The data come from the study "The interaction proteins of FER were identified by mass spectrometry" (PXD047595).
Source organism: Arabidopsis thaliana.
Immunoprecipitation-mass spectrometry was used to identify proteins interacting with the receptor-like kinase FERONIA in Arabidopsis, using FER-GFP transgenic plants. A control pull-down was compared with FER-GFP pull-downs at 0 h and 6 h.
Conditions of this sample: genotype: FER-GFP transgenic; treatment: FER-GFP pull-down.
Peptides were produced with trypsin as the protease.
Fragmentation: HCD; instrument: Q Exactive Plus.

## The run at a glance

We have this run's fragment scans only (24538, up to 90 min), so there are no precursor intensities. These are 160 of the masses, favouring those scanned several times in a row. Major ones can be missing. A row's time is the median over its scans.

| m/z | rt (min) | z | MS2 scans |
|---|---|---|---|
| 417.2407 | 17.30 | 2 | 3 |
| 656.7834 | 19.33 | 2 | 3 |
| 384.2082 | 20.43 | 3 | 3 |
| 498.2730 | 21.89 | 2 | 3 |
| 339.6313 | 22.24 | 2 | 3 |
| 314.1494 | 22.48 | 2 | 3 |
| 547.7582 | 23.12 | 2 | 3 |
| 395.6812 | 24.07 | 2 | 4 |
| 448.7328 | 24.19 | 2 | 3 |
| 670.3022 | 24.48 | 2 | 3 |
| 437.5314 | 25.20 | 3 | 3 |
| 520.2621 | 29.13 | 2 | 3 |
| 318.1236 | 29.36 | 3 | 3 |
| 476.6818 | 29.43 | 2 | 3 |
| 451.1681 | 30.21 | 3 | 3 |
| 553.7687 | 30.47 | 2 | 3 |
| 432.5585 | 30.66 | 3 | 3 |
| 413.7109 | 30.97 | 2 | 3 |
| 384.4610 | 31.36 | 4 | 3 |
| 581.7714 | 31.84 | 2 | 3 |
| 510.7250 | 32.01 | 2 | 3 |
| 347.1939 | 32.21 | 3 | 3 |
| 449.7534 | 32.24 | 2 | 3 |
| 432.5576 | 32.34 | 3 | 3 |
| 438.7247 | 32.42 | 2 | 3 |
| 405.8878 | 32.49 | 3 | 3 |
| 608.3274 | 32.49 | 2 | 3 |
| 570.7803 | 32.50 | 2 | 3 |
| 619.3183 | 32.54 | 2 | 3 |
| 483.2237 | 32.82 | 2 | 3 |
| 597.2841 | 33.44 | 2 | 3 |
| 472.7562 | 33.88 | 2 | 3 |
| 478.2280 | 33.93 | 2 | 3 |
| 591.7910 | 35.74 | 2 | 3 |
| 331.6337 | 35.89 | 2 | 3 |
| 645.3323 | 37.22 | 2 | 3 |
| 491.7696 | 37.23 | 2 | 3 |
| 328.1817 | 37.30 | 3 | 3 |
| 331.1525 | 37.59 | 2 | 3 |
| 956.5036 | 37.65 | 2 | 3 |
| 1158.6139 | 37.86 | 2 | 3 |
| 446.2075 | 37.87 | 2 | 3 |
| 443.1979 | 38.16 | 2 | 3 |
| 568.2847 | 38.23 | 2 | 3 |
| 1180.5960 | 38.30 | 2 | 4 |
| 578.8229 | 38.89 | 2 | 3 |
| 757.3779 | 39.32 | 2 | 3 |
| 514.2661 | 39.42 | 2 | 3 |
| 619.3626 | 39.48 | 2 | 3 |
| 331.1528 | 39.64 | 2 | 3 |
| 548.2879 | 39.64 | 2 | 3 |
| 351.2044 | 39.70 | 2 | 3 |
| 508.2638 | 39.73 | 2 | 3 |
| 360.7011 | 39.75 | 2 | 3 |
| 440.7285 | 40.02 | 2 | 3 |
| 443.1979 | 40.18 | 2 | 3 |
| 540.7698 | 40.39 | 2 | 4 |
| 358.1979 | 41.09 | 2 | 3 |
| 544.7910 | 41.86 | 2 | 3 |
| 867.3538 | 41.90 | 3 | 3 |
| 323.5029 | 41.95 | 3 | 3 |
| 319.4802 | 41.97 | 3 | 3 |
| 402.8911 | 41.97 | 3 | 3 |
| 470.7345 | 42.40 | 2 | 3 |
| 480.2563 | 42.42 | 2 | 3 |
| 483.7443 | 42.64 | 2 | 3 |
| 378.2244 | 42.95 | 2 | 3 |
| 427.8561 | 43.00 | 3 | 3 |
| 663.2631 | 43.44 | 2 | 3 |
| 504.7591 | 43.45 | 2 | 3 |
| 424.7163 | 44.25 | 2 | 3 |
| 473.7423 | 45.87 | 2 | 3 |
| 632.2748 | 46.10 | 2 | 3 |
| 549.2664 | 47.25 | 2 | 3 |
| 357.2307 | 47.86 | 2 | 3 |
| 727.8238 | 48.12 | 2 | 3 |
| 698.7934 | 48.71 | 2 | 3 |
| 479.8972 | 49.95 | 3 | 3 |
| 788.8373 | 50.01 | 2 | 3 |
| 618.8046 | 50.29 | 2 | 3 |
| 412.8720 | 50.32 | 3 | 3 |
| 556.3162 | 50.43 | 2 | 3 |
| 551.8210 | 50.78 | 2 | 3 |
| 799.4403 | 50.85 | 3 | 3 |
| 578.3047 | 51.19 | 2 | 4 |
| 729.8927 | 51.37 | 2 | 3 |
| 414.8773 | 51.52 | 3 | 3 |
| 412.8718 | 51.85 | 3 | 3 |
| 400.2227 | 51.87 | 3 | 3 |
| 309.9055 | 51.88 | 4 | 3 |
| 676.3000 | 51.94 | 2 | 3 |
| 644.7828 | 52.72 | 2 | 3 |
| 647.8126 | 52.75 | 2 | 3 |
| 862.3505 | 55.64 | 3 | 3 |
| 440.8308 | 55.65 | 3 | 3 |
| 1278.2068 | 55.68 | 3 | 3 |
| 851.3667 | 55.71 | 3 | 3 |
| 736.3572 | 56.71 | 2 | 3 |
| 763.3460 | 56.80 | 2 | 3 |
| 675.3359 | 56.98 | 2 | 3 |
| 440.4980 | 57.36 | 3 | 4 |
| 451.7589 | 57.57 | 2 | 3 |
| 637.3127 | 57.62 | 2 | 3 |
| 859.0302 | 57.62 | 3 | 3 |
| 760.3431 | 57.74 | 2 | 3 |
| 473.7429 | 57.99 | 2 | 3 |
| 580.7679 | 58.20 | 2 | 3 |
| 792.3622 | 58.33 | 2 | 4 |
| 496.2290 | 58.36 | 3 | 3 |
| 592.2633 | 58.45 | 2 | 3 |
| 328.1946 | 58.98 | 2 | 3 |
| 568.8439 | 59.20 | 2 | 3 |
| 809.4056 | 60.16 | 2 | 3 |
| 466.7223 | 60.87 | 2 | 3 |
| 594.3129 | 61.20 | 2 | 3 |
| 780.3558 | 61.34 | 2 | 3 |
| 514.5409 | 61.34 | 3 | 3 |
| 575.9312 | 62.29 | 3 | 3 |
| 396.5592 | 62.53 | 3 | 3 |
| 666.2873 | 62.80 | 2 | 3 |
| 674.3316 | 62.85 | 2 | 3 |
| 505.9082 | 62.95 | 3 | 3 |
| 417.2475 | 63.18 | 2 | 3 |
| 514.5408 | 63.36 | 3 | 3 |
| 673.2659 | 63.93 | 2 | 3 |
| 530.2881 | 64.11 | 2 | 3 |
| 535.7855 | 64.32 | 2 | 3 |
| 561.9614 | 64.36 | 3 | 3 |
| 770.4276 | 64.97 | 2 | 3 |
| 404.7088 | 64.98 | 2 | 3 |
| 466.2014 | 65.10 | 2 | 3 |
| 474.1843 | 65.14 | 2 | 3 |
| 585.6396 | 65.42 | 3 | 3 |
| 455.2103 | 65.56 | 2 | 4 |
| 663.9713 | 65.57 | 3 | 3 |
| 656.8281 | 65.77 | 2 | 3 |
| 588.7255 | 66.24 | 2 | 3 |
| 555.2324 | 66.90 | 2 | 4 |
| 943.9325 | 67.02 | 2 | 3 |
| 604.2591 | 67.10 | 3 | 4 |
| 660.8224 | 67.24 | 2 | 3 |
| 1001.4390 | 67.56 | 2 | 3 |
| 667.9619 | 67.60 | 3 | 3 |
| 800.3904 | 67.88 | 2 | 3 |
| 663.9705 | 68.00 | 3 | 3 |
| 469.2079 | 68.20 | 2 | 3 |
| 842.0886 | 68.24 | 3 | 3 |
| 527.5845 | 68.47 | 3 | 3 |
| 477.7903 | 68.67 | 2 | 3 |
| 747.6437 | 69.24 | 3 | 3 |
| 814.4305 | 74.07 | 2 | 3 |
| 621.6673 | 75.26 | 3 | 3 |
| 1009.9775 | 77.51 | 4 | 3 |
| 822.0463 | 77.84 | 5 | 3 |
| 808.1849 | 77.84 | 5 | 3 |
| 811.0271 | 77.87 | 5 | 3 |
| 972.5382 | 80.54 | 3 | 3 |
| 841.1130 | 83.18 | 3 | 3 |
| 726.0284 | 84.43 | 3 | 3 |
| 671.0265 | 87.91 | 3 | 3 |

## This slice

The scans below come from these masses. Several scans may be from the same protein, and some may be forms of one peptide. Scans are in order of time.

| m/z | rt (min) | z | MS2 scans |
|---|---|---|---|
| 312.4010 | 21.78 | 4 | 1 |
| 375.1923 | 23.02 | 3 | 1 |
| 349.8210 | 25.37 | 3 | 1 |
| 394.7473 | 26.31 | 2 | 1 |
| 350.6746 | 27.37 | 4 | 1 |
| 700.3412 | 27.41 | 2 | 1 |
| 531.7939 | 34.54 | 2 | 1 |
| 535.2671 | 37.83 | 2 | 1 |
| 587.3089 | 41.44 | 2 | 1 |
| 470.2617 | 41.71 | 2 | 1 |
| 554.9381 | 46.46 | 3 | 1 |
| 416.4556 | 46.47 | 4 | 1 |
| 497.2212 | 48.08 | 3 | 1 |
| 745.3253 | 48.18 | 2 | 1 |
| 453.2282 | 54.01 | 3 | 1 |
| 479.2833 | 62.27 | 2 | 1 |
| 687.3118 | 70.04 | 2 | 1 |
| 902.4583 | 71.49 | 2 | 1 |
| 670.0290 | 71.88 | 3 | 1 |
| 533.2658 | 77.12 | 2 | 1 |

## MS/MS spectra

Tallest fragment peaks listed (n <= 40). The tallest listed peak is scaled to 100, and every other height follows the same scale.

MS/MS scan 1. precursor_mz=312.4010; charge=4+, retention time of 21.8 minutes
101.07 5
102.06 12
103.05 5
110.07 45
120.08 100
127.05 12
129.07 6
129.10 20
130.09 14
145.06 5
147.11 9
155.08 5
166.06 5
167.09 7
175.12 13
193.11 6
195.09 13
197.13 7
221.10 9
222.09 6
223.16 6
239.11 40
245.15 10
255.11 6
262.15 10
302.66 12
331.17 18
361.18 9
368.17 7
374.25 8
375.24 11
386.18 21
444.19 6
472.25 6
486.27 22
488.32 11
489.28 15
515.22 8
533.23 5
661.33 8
Possible peptides:
1) THFEAGDDRAK, 99%
From: Photosystem I reaction center subunit V, chloroplastic (PSAG, Q9S7N7)
Annotation:
- 147.11: y1
- 374.25: y3
- 489.28: y4
- 245.15: y4(2+)
- 302.66: y5(2+)
- 661.33: y6
- 331.17: y6(2+)
- 239.11: b2
- 386.18: b3
- 515.22: b4
- 129.10: y1-18
- 130.09: y1-17
- 472.25: y4-17
- 221.10: b2-18
- 368.17: b3-18
- 101.07: internal AG-28
- 129.07: internal AG
- 444.19: internal GDDR
- 102.06: immonium E
- 110.07: immonium H
- 120.08: immonium F

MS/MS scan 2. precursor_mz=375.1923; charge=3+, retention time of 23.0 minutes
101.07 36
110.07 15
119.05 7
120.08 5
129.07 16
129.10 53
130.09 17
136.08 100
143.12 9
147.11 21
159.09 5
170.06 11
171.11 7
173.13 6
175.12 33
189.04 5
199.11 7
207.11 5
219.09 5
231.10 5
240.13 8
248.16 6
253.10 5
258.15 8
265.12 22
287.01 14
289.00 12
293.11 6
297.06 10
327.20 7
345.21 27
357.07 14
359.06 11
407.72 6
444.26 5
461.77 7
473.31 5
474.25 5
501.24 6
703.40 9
Possible peptides:
1) GAYETEKPTK, 99%
From: Sucrose transport protein SUC1 (SUC1, Q39232)
Annotation:
- 147.11: y1
- 248.16: y2
- 345.21: y3
- 473.31: y4
- 703.40: y6
- 129.07: b2
- 129.10: y1-18
- 130.09: y1-17
- 327.20: y3-18
- 407.72: y7-18(2+)
- 101.07: a2
- 171.11: internal PT-28
- 199.11: internal PT
- 231.10: internal ET
- 240.13: internal EK-18
- 258.15: internal EK
- 265.12: internal YE-28
- 293.11: internal YE
- 136.08: immonium Y

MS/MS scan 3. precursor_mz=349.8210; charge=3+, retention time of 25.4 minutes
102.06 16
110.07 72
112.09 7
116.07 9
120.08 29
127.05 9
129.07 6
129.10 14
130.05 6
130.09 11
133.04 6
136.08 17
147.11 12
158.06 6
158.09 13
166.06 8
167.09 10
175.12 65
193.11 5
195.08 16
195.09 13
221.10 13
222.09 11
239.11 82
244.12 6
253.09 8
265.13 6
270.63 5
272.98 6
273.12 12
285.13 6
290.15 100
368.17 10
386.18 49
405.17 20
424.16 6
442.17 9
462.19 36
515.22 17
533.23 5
Against scan 1, this peptide measures about 199.13 Da lighter. Recurring here: scan 1's b2, b3 and b4. Moved by the same mass: that scan's y3 to 175.12 (y1 here), y4 to 290.15 (y2 here), y6 to 462.19 (y4 here).
Possible peptides:
1) THFEAGDDR, 99%
From: Photosystem I reaction center subunit V, chloroplastic (PSAG, Q9S7N7)
Annotation:
- 175.12: y1
- 290.15: y2
- 405.17: y3
- 462.19: y4
- 533.23: y5
- 239.11: b2
- 386.18: b3
- 515.22: b4
- 158.09: y1-17
- 273.12: y2-17
- 221.10: b2-18
- 368.17: b3-18
- 129.07: internal AG
- 285.13: internal HF
- 102.06: immonium E
- 110.07: immonium H
- 112.09: immonium R-17
- 120.08: immonium F

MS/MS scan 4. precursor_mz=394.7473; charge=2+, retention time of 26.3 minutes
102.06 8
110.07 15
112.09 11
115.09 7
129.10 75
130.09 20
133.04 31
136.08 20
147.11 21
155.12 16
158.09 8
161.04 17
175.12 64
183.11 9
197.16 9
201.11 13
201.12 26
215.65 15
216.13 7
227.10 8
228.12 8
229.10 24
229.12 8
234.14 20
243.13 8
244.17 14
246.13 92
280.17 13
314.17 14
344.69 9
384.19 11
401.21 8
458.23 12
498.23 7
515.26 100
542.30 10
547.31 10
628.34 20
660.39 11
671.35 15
Possible peptides:
1) KLEALSK, 85%
2) KIEALSK, 5%
The I/L forms fit the peaks equally well.
From: ER membrane protein complex subunit 8/9 homolog (EMB2731, Q9FG71) (or a close relative)
Annotation, assuming the first:
- 147.11: y1
- 234.14: y2
- 547.31: y5
- 660.39: y6
- 129.10: y1-18
- 130.09: y1-17
- 216.13: y2-18
- 201.12: y4-17(2+)
- 102.06: immonium E
Likely co-fragmented peptide: C(cam)LGGPER, 2+, precursor 394.69. Ions: y1 175.12, y3 401.21, y4 458.23, y5 515.26, y6 628.34

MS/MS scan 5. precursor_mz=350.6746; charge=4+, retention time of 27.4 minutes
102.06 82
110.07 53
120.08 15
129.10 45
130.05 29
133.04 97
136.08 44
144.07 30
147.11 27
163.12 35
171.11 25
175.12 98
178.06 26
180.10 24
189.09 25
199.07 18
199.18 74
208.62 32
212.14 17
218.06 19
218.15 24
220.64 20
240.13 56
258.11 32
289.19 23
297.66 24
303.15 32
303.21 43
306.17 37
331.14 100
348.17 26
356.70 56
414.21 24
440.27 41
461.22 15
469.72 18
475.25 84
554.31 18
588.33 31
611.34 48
Possible peptides:
1) LGC(cam)IEDTGNHKR, 99%
From: Heat shock protein 90-5, chloroplastic (HSP90-5, Q9SIF2)
Annotation:
- 175.12: y1
- 303.21: y2
- 440.27: y3
- 220.64: y3(2+)
- 554.31: y4
- 611.34: y5
- 306.17: y5(2+)
- 356.70: y6(2+)
- 414.21: y7(2+)
- 171.11: b2
- 331.14: b3
- 297.66: y5-17(2+)
- 469.72: y8-18(2+)
- 303.15: a3
- 218.06: internal GC(cam)
- 102.06: immonium E
- 110.07: immonium H
- 133.04: immonium C(cam)

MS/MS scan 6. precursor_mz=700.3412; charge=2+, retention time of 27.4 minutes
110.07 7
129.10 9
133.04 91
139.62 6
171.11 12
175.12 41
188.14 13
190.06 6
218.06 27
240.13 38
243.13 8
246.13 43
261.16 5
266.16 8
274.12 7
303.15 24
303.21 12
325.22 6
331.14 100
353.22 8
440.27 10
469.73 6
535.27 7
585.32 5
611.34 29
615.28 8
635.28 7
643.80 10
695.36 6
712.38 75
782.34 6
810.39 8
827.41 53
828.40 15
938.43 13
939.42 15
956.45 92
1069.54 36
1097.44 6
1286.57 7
Same neutral mass as scan 5, in a different charge state and at about the same time. Recurring here: that scan's b2, b3, y1, y2, y3 and y5.
Possible peptides:
1) LGC(cam)IEDTGNHKR, 99%
From: Heat shock protein 90-5, chloroplastic (HSP90-5, Q9SIF2)
Annotation:
- 175.12: y1
- 303.21: y2
- 440.27: y3
- 611.34: y5
- 712.38: y6
- 827.41: y7
- 956.45: y8
- 1069.54: y9
- 535.27: y9(2+)
- 643.80: y11(2+)
- 171.11: b2
- 331.14: b3
- 695.36: y6-17
- 810.39: y7-17
- 938.43: y8-18
- 939.42: y8-17
- 469.73: y8-18(2+)
- 635.28: y11-17(2+)
- 303.15: a3
- 190.06: internal GC(cam)-28
- 218.06: internal GC(cam)
- 243.13: internal IE
- 246.13: internal C(cam)I-28
- 266.16: internal HK
- 274.12: internal C(cam)I
- 110.07: immonium H
- 133.04: immonium C(cam)

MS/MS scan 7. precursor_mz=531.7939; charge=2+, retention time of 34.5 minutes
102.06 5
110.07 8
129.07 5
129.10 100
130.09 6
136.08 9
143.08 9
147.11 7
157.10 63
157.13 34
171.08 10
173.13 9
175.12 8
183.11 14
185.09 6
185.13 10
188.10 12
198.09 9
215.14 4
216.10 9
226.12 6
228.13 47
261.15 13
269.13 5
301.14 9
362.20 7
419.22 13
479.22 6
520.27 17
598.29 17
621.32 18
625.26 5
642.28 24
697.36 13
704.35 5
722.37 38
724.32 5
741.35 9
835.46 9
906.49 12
Possible peptides:
1) GVAITTTGTNK, 99%
From: Mitochondrial outer membrane protein porin 3 (VDAC3, Q9SMX3)
Annotation:
- 147.11: y1
- 261.15: y2
- 362.20: y3
- 419.22: y4
- 520.27: y5
- 621.32: y6
- 722.37: y7
- 906.49: y9
- 157.10: b2
- 228.13: b3
- 130.09: y1-17
- 704.35: y7-18
- 129.10: a2
- 157.13: internal AI-28
- 185.13: internal AI
- 188.10: internal TN-28
- 198.09: internal TN-18
- 215.14: internal IT
- 216.10: internal TN

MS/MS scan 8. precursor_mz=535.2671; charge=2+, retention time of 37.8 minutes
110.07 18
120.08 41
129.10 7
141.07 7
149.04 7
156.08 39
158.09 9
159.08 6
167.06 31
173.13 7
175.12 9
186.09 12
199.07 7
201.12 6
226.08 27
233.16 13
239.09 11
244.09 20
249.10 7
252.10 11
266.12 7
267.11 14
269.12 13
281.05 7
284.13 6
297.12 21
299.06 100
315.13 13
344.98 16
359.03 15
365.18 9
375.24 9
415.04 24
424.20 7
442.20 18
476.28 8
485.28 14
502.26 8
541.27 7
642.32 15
Possible peptides:
1) ENAITVGTQH, 99%
From: Mitochondrial outer membrane protein porin 3 (VDAC3, Q9SMX3)
Annotation:
- 156.08: y1
- 284.13: y2
- 442.20: y4
- 541.27: y5
- 642.32: y6
- 244.09: b2
- 315.13: b3
- 266.12: y2-18
- 267.11: y2-17
- 424.20: y4-18
- 226.08: b2-18
- 297.12: b3-18
- 110.07: immonium H

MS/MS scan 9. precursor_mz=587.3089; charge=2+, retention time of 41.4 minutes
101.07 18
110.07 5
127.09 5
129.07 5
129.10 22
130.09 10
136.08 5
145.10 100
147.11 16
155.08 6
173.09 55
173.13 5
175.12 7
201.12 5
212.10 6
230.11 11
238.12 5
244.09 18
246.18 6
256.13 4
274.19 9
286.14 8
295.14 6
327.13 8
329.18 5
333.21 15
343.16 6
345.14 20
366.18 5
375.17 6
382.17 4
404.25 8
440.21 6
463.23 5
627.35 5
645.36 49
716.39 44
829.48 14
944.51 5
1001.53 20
Possible peptides:
1) TAGDLAGPSASVK, 99%
From: Sucrose transport protein SUC1 (SUC1, Q39232)
Annotation:
- 147.11: y1
- 246.18: y2
- 333.21: y3
- 404.25: y4
- 645.36: y7
- 716.39: y8
- 829.48: y9
- 944.51: y10
- 1001.53: y11
- 173.09: b2
- 230.11: b3
- 345.14: b4
- 129.10: y1-18
- 130.09: y1-17
- 627.35: y7-18
- 155.08: b2-18
- 212.10: b3-18
- 327.13: b4-18
- 440.21: b5-18
- 145.10: a2
- 101.07: internal AG-28
- 129.07: internal AG
- 238.12: internal PSA-18
- 244.09: internal AGD
- 256.13: internal PSA
- 286.14: internal GDL
- 343.16: internal PSAS

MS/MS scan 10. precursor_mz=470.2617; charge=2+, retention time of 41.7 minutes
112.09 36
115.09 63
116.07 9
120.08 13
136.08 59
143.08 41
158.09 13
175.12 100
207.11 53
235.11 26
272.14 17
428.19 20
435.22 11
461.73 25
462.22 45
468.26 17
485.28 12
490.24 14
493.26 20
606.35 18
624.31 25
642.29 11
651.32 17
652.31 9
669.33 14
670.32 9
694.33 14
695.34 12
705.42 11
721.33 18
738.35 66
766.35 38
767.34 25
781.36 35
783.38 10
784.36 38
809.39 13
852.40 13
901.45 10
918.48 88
Possible peptides:
1) AYVIGTSTK, 55%
From: Large ribosomal subunit protein eL6x (RPL6C, Q9C9C5) (or a close relative), if the peptide is right
Annotation:
- 493.26: y5
- 606.35: y6
- 705.42: y7
- 235.11: b2
- 207.11: a2
- 136.08: immonium Y

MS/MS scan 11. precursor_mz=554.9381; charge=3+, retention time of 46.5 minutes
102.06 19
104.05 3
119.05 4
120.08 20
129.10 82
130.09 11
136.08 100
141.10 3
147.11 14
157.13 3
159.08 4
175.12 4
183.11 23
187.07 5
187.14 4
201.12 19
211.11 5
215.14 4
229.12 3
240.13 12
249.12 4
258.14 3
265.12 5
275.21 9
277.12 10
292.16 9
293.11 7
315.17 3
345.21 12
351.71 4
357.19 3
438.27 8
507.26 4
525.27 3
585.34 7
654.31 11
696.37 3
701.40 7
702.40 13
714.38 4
Possible peptides:
1) EVEKGEYNEFYKK, 99%
From: Heat shock protein 90-5, chloroplastic (HSP90-5, Q9SIF2)
Annotation:
- 147.11: y1
- 275.21: y2
- 438.27: y3
- 585.34: y4
- 714.38: y5
- 229.12: b2
- 129.10: y1-18
- 130.09: y1-17
- 696.37: y5-18
- 211.11: b2-18
- 525.27: b5-18
- 654.31: b6-18
- 102.06: a1
- 201.12: a2
- 159.08: internal GE-28
- 187.07: internal GE
- 240.13: internal EK-18
- 249.12: internal EF-28
- 258.14: internal EK
- 265.12: internal EY-28
- 277.12: internal EF
- 292.16: internal YK
- 293.11: internal EY
- 315.17: internal EKG
- 120.08: immonium F
- 136.08: immonium Y

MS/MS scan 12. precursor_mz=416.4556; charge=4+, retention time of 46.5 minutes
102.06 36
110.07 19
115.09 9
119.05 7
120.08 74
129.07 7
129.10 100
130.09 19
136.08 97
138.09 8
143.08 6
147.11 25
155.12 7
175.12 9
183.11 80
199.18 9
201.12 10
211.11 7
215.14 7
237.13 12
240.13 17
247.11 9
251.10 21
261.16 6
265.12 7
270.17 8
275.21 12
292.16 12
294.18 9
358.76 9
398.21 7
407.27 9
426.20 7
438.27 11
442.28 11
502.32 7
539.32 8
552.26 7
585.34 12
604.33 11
Same neutral mass as scan 11, in a different charge state and at about the same time. Recurring here: scan 11's y1, y2, y3 and y4.
Possible peptides:
1) EVEKGEYNEFYKK, 90%
From: Heat shock protein 90-5, chloroplastic (HSP90-5, Q9SIF2)
Annotation:
- 147.11: y1
- 275.21: y2
- 438.27: y3
- 585.34: y4
- 129.10: y1-18
- 130.09: y1-17
- 552.26: y8-17(2+)
- 211.11: b2-18
- 102.06: a1
- 201.12: a2
- 292.16: internal YK
- 120.08: immonium F
- 136.08: immonium Y

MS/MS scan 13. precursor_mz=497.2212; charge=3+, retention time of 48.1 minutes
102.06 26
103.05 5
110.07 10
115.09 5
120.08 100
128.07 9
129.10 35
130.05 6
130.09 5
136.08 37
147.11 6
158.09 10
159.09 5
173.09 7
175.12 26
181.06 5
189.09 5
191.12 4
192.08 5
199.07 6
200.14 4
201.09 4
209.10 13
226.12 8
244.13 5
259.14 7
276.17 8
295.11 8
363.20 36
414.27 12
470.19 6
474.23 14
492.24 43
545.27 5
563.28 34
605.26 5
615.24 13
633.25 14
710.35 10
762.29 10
Possible peptides:
1) EDDKYEFAESTR, 99%
From: Heat shock protein 90-5, chloroplastic (HSP90-5, Q9SIF2)
Annotation:
- 175.12: y1
- 276.17: y2
- 363.20: y3
- 492.24: y4
- 563.28: y5
- 710.35: y6
- 158.09: y1-17
- 259.14: y2-17
- 474.23: y4-18
- 545.27: y5-18
- 470.19: b4-18
- 633.25: b5-18
- 762.29: b6-18
- 102.06: a1
- 173.09: internal AE-28
- 189.09: internal ST
- 201.09: internal AE
- 244.13: internal DK
- 120.08: immonium F
- 136.08: immonium Y

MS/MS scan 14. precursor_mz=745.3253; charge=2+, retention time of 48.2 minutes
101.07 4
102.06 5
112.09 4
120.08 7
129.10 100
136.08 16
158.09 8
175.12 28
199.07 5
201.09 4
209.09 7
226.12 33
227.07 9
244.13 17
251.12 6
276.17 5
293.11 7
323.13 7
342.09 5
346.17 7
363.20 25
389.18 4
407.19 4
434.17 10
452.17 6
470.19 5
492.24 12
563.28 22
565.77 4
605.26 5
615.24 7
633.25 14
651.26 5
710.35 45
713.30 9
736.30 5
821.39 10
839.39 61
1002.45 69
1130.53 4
Same neutral mass as scan 13, at another charge and at about the same time. The peaks in common include that scan's y1, y2, y3, y4, y5 and y6.
Possible peptides:
1) EDDKYEFAESTR, 99%
From: Heat shock protein 90-5, chloroplastic (HSP90-5, Q9SIF2)
Annotation:
- 175.12: y1
- 276.17: y2
- 363.20: y3
- 492.24: y4
- 563.28: y5
- 710.35: y6
- 839.39: y7
- 1002.45: y8
- 565.77: y9(2+)
- 651.26: b5
- 158.09: y1-17
- 346.17: y3-17
- 227.07: b2-18
- 342.09: b3-18
- 470.19: b4-18
- 633.25: b5-18
- 102.06: a1
- 201.09: internal AE
- 244.13: internal DK
- 293.11: internal YE
- 407.19: internal DKY
- 112.09: immonium R-17
- 120.08: immonium F
- 136.08: immonium Y

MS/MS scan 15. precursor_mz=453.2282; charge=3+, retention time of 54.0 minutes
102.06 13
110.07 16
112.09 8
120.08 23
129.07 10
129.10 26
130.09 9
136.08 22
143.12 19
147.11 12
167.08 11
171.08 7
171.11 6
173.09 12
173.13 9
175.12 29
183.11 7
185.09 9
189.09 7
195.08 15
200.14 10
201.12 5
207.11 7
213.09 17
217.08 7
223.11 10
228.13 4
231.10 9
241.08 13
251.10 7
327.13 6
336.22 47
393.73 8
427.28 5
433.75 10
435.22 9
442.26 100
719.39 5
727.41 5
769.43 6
Possible peptides:
1) EETDPDNILRR, 90%
From: Heat shock protein 90-5, chloroplastic (HSP90-5, Q9SIF2)
Annotation:
- 175.12: y1
- 336.22: y5(2+)
- 393.73: y6(2+)
- 442.26: y7(2+)
- 427.28: y3-17
- 769.43: y6-17
- 433.75: y7-17(2+)
- 241.08: b2-18
- 102.06: a1
- 231.10: a2
- 185.09: internal DP-28
- 189.09: internal TD-28
- 200.14: internal NI-28
- 213.09: internal DP
- 217.08: internal TD
- 228.13: internal NI
- 327.13: internal PDN
- 112.09: immonium R-17

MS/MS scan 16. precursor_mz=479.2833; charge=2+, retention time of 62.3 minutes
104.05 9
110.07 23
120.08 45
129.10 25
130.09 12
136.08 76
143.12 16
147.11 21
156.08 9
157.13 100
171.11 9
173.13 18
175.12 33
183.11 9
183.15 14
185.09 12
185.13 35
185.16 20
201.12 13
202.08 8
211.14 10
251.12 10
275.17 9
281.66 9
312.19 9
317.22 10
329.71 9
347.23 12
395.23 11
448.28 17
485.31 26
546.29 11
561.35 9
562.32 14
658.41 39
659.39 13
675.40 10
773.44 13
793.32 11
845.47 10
Possible peptides:
1) ALDPLTTVK, 99%
From: Mitochondrial outer membrane protein porin 3 (VDAC3, Q9SMX3)
Annotation:
- 147.11: y1
- 347.23: y3
- 448.28: y4
- 561.35: y5
- 658.41: y6
- 329.71: y6(2+)
- 773.44: y7
- 185.13: b2
- 129.10: y1-18
- 130.09: y1-17
- 157.13: a2
- 312.19: internal PLT

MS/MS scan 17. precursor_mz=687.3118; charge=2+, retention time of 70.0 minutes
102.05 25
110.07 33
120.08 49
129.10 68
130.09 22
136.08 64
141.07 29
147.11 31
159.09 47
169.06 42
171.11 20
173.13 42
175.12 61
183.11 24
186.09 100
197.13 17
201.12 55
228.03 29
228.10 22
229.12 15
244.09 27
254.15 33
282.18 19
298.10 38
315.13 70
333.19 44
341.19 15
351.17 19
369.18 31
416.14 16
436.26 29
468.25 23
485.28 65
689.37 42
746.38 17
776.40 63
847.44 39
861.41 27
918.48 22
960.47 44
Possible peptides: unassigned

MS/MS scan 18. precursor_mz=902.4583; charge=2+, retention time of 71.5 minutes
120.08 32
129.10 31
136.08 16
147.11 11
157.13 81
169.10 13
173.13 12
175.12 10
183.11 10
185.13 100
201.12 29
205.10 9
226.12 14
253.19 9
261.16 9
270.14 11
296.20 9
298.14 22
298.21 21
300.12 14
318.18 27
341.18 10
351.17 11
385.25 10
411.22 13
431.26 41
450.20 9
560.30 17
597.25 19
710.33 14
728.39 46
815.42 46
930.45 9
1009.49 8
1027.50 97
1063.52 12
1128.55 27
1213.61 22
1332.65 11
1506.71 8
Possible peptides:
1) AIISSGFTPDSPAELGNK, 99%
From: Heat shock protein 90-5, chloroplastic (HSP90-5, Q9SIF2)
Annotation:
- 147.11: y1
- 261.16: y2
- 318.18: y3
- 431.26: y4
- 560.30: y5
- 728.39: y7
- 815.42: y8
- 930.45: y9
- 1027.50: y10
- 1128.55: y11
- 1332.65: y13
- 1506.71: y15
- 185.13: b2
- 298.21: b3
- 385.25: b4
- 129.10: y1-18
- 1009.49: y10-18
- 157.13: a2
- 169.10: internal PA
- 173.13: internal IS-28
- 183.11: internal IS-18
- 201.12: internal IS
- 205.10: internal GF
- 298.14: internal PAE
- 300.12: internal PDS
- 411.22: internal PAEL
- 597.25: internal PDSPAE
- 120.08: immonium F

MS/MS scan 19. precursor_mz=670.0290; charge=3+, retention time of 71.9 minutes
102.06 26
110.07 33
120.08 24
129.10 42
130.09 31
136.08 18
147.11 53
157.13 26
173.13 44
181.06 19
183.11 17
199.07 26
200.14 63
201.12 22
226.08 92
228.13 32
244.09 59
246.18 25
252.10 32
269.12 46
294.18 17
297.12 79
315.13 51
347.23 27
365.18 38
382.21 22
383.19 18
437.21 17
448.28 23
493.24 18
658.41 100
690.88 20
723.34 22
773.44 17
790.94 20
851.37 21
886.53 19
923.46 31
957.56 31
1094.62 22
Compared with scan 8, the neutral mass is about 938.55 Da heavier. Shared peaks include scan 8's b2 and b3. Shifted by that mass: that scan's y1 to 1094.62 (y10 here).
Possible peptides:
1) ENAITVGTQHALDPLTTVK, 99%
From: Mitochondrial outer membrane protein porin 3 (VDAC3, Q9SMX3)
Annotation:
- 147.11: y1
- 246.18: y2
- 347.23: y3
- 448.28: y4
- 658.41: y6
- 773.44: y7
- 886.53: y8
- 957.56: y9
- 1094.62: y10
- 690.88: y13(2+)
- 790.94: y15(2+)
- 244.09: b2
- 315.13: b3
- 129.10: y1-18
- 130.09: y1-17
- 226.08: b2-18
- 297.12: b3-18
- 102.06: a1
- 173.13: internal TV-28
- 183.11: internal TV-18
- 201.12: internal TV
- 437.21: internal HALD
- 110.07: immonium H

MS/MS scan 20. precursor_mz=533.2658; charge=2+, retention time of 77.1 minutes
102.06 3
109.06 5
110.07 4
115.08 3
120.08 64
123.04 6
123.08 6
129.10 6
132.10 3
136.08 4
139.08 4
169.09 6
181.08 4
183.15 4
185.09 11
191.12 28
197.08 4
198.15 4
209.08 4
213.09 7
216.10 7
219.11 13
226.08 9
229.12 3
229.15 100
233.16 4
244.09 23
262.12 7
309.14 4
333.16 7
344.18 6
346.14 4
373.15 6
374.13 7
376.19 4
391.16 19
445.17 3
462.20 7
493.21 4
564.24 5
Possible peptides:
1) AFNEFLDPL, 99%
From: Heat shock protein 90-5, chloroplastic (HSP90-5, Q9SIF2)
Annotation:
- 132.10: y1
- 229.15: y2
- 344.18: y3
- 219.11: b2
- 333.16: b3
- 462.20: b4
- 445.17: b4-17
- 191.12: a2
- 185.09: internal DP-28
- 213.09: internal DP
- 216.10: internal NE-28
- 226.08: internal NE-18
- 229.12: internal LD
- 244.09: internal NE
- 262.12: internal FN
- 373.15: internal FNE-18
- 376.19: internal FLD
- 391.16: internal FNE
- 102.06: immonium E
- 120.08: immonium F

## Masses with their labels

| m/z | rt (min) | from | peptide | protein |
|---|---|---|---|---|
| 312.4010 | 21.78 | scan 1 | THFEAGDDRAK | PSAG |
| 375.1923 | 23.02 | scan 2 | GAYETEKPTK | SUC1 |
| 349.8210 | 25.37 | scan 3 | THFEAGDDR | PSAG |
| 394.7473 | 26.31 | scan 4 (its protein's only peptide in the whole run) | KLEALSK | EMB2731 (or a close relative) (rests on one peptide) |
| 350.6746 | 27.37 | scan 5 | LGC(cam)IEDTGNHKR | HSP90-5 |
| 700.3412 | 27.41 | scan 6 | LGC(cam)IEDTGNHKR | HSP90-5 |
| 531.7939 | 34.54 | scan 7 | GVAITTTGTNK | VDAC3 |
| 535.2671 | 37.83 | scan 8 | ENAITVGTQH | VDAC3 |
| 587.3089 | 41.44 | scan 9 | TAGDLAGPSASVK | SUC1 |
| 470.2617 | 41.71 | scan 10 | AYVIGTSTK (uncertain) | RPL6C (or a close relative), if the peptide is right |
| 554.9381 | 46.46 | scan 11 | EVEKGEYNEFYKK | HSP90-5 |
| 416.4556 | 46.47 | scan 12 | EVEKGEYNEFYKK | HSP90-5 |
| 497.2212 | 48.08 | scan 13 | EDDKYEFAESTR | HSP90-5 |
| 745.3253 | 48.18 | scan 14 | EDDKYEFAESTR | HSP90-5 |
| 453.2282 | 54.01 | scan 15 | EETDPDNILRR | HSP90-5 |
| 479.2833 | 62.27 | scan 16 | ALDPLTTVK | VDAC3 |
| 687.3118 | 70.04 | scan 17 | not assigned | - |
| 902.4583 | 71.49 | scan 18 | AIISSGFTPDSPAELGNK | HSP90-5 |
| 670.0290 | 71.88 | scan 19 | ENAITVGTQHALDPLTTVK | VDAC3 |
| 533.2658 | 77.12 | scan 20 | AFNEFLDPL | HSP90-5 |

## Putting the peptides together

- Scans 1 and 3: 2 peptides of Photosystem I reaction center subunit V, chloroplastic (PSAG, Q9S7N7). These scans cover residues 103-113 of its 160 residues.
- Scans 2 and 9: 2 peptides of Sucrose transport protein SUC1 (SUC1, Q39232). These scans cover residues 2-11 and 393-405 of its 513 residues.
- Scans 5, 6, 11, 12, 13, 14, 15, 18 and 20: 6 peptides of Heat shock protein 90-5, chloroplastic (HSP90-5, Q9SIF2). These scans cover residues 239-249, 259-270, 342-363, 490-501 and 711-728 of its 780 residues.
- Scans 7, 8, 16 and 19: 4 peptides of Mitochondrial outer membrane protein porin 3 (VDAC3, Q9SMX3). These scans cover residues 38-48 and 208-226 of its 274 residues.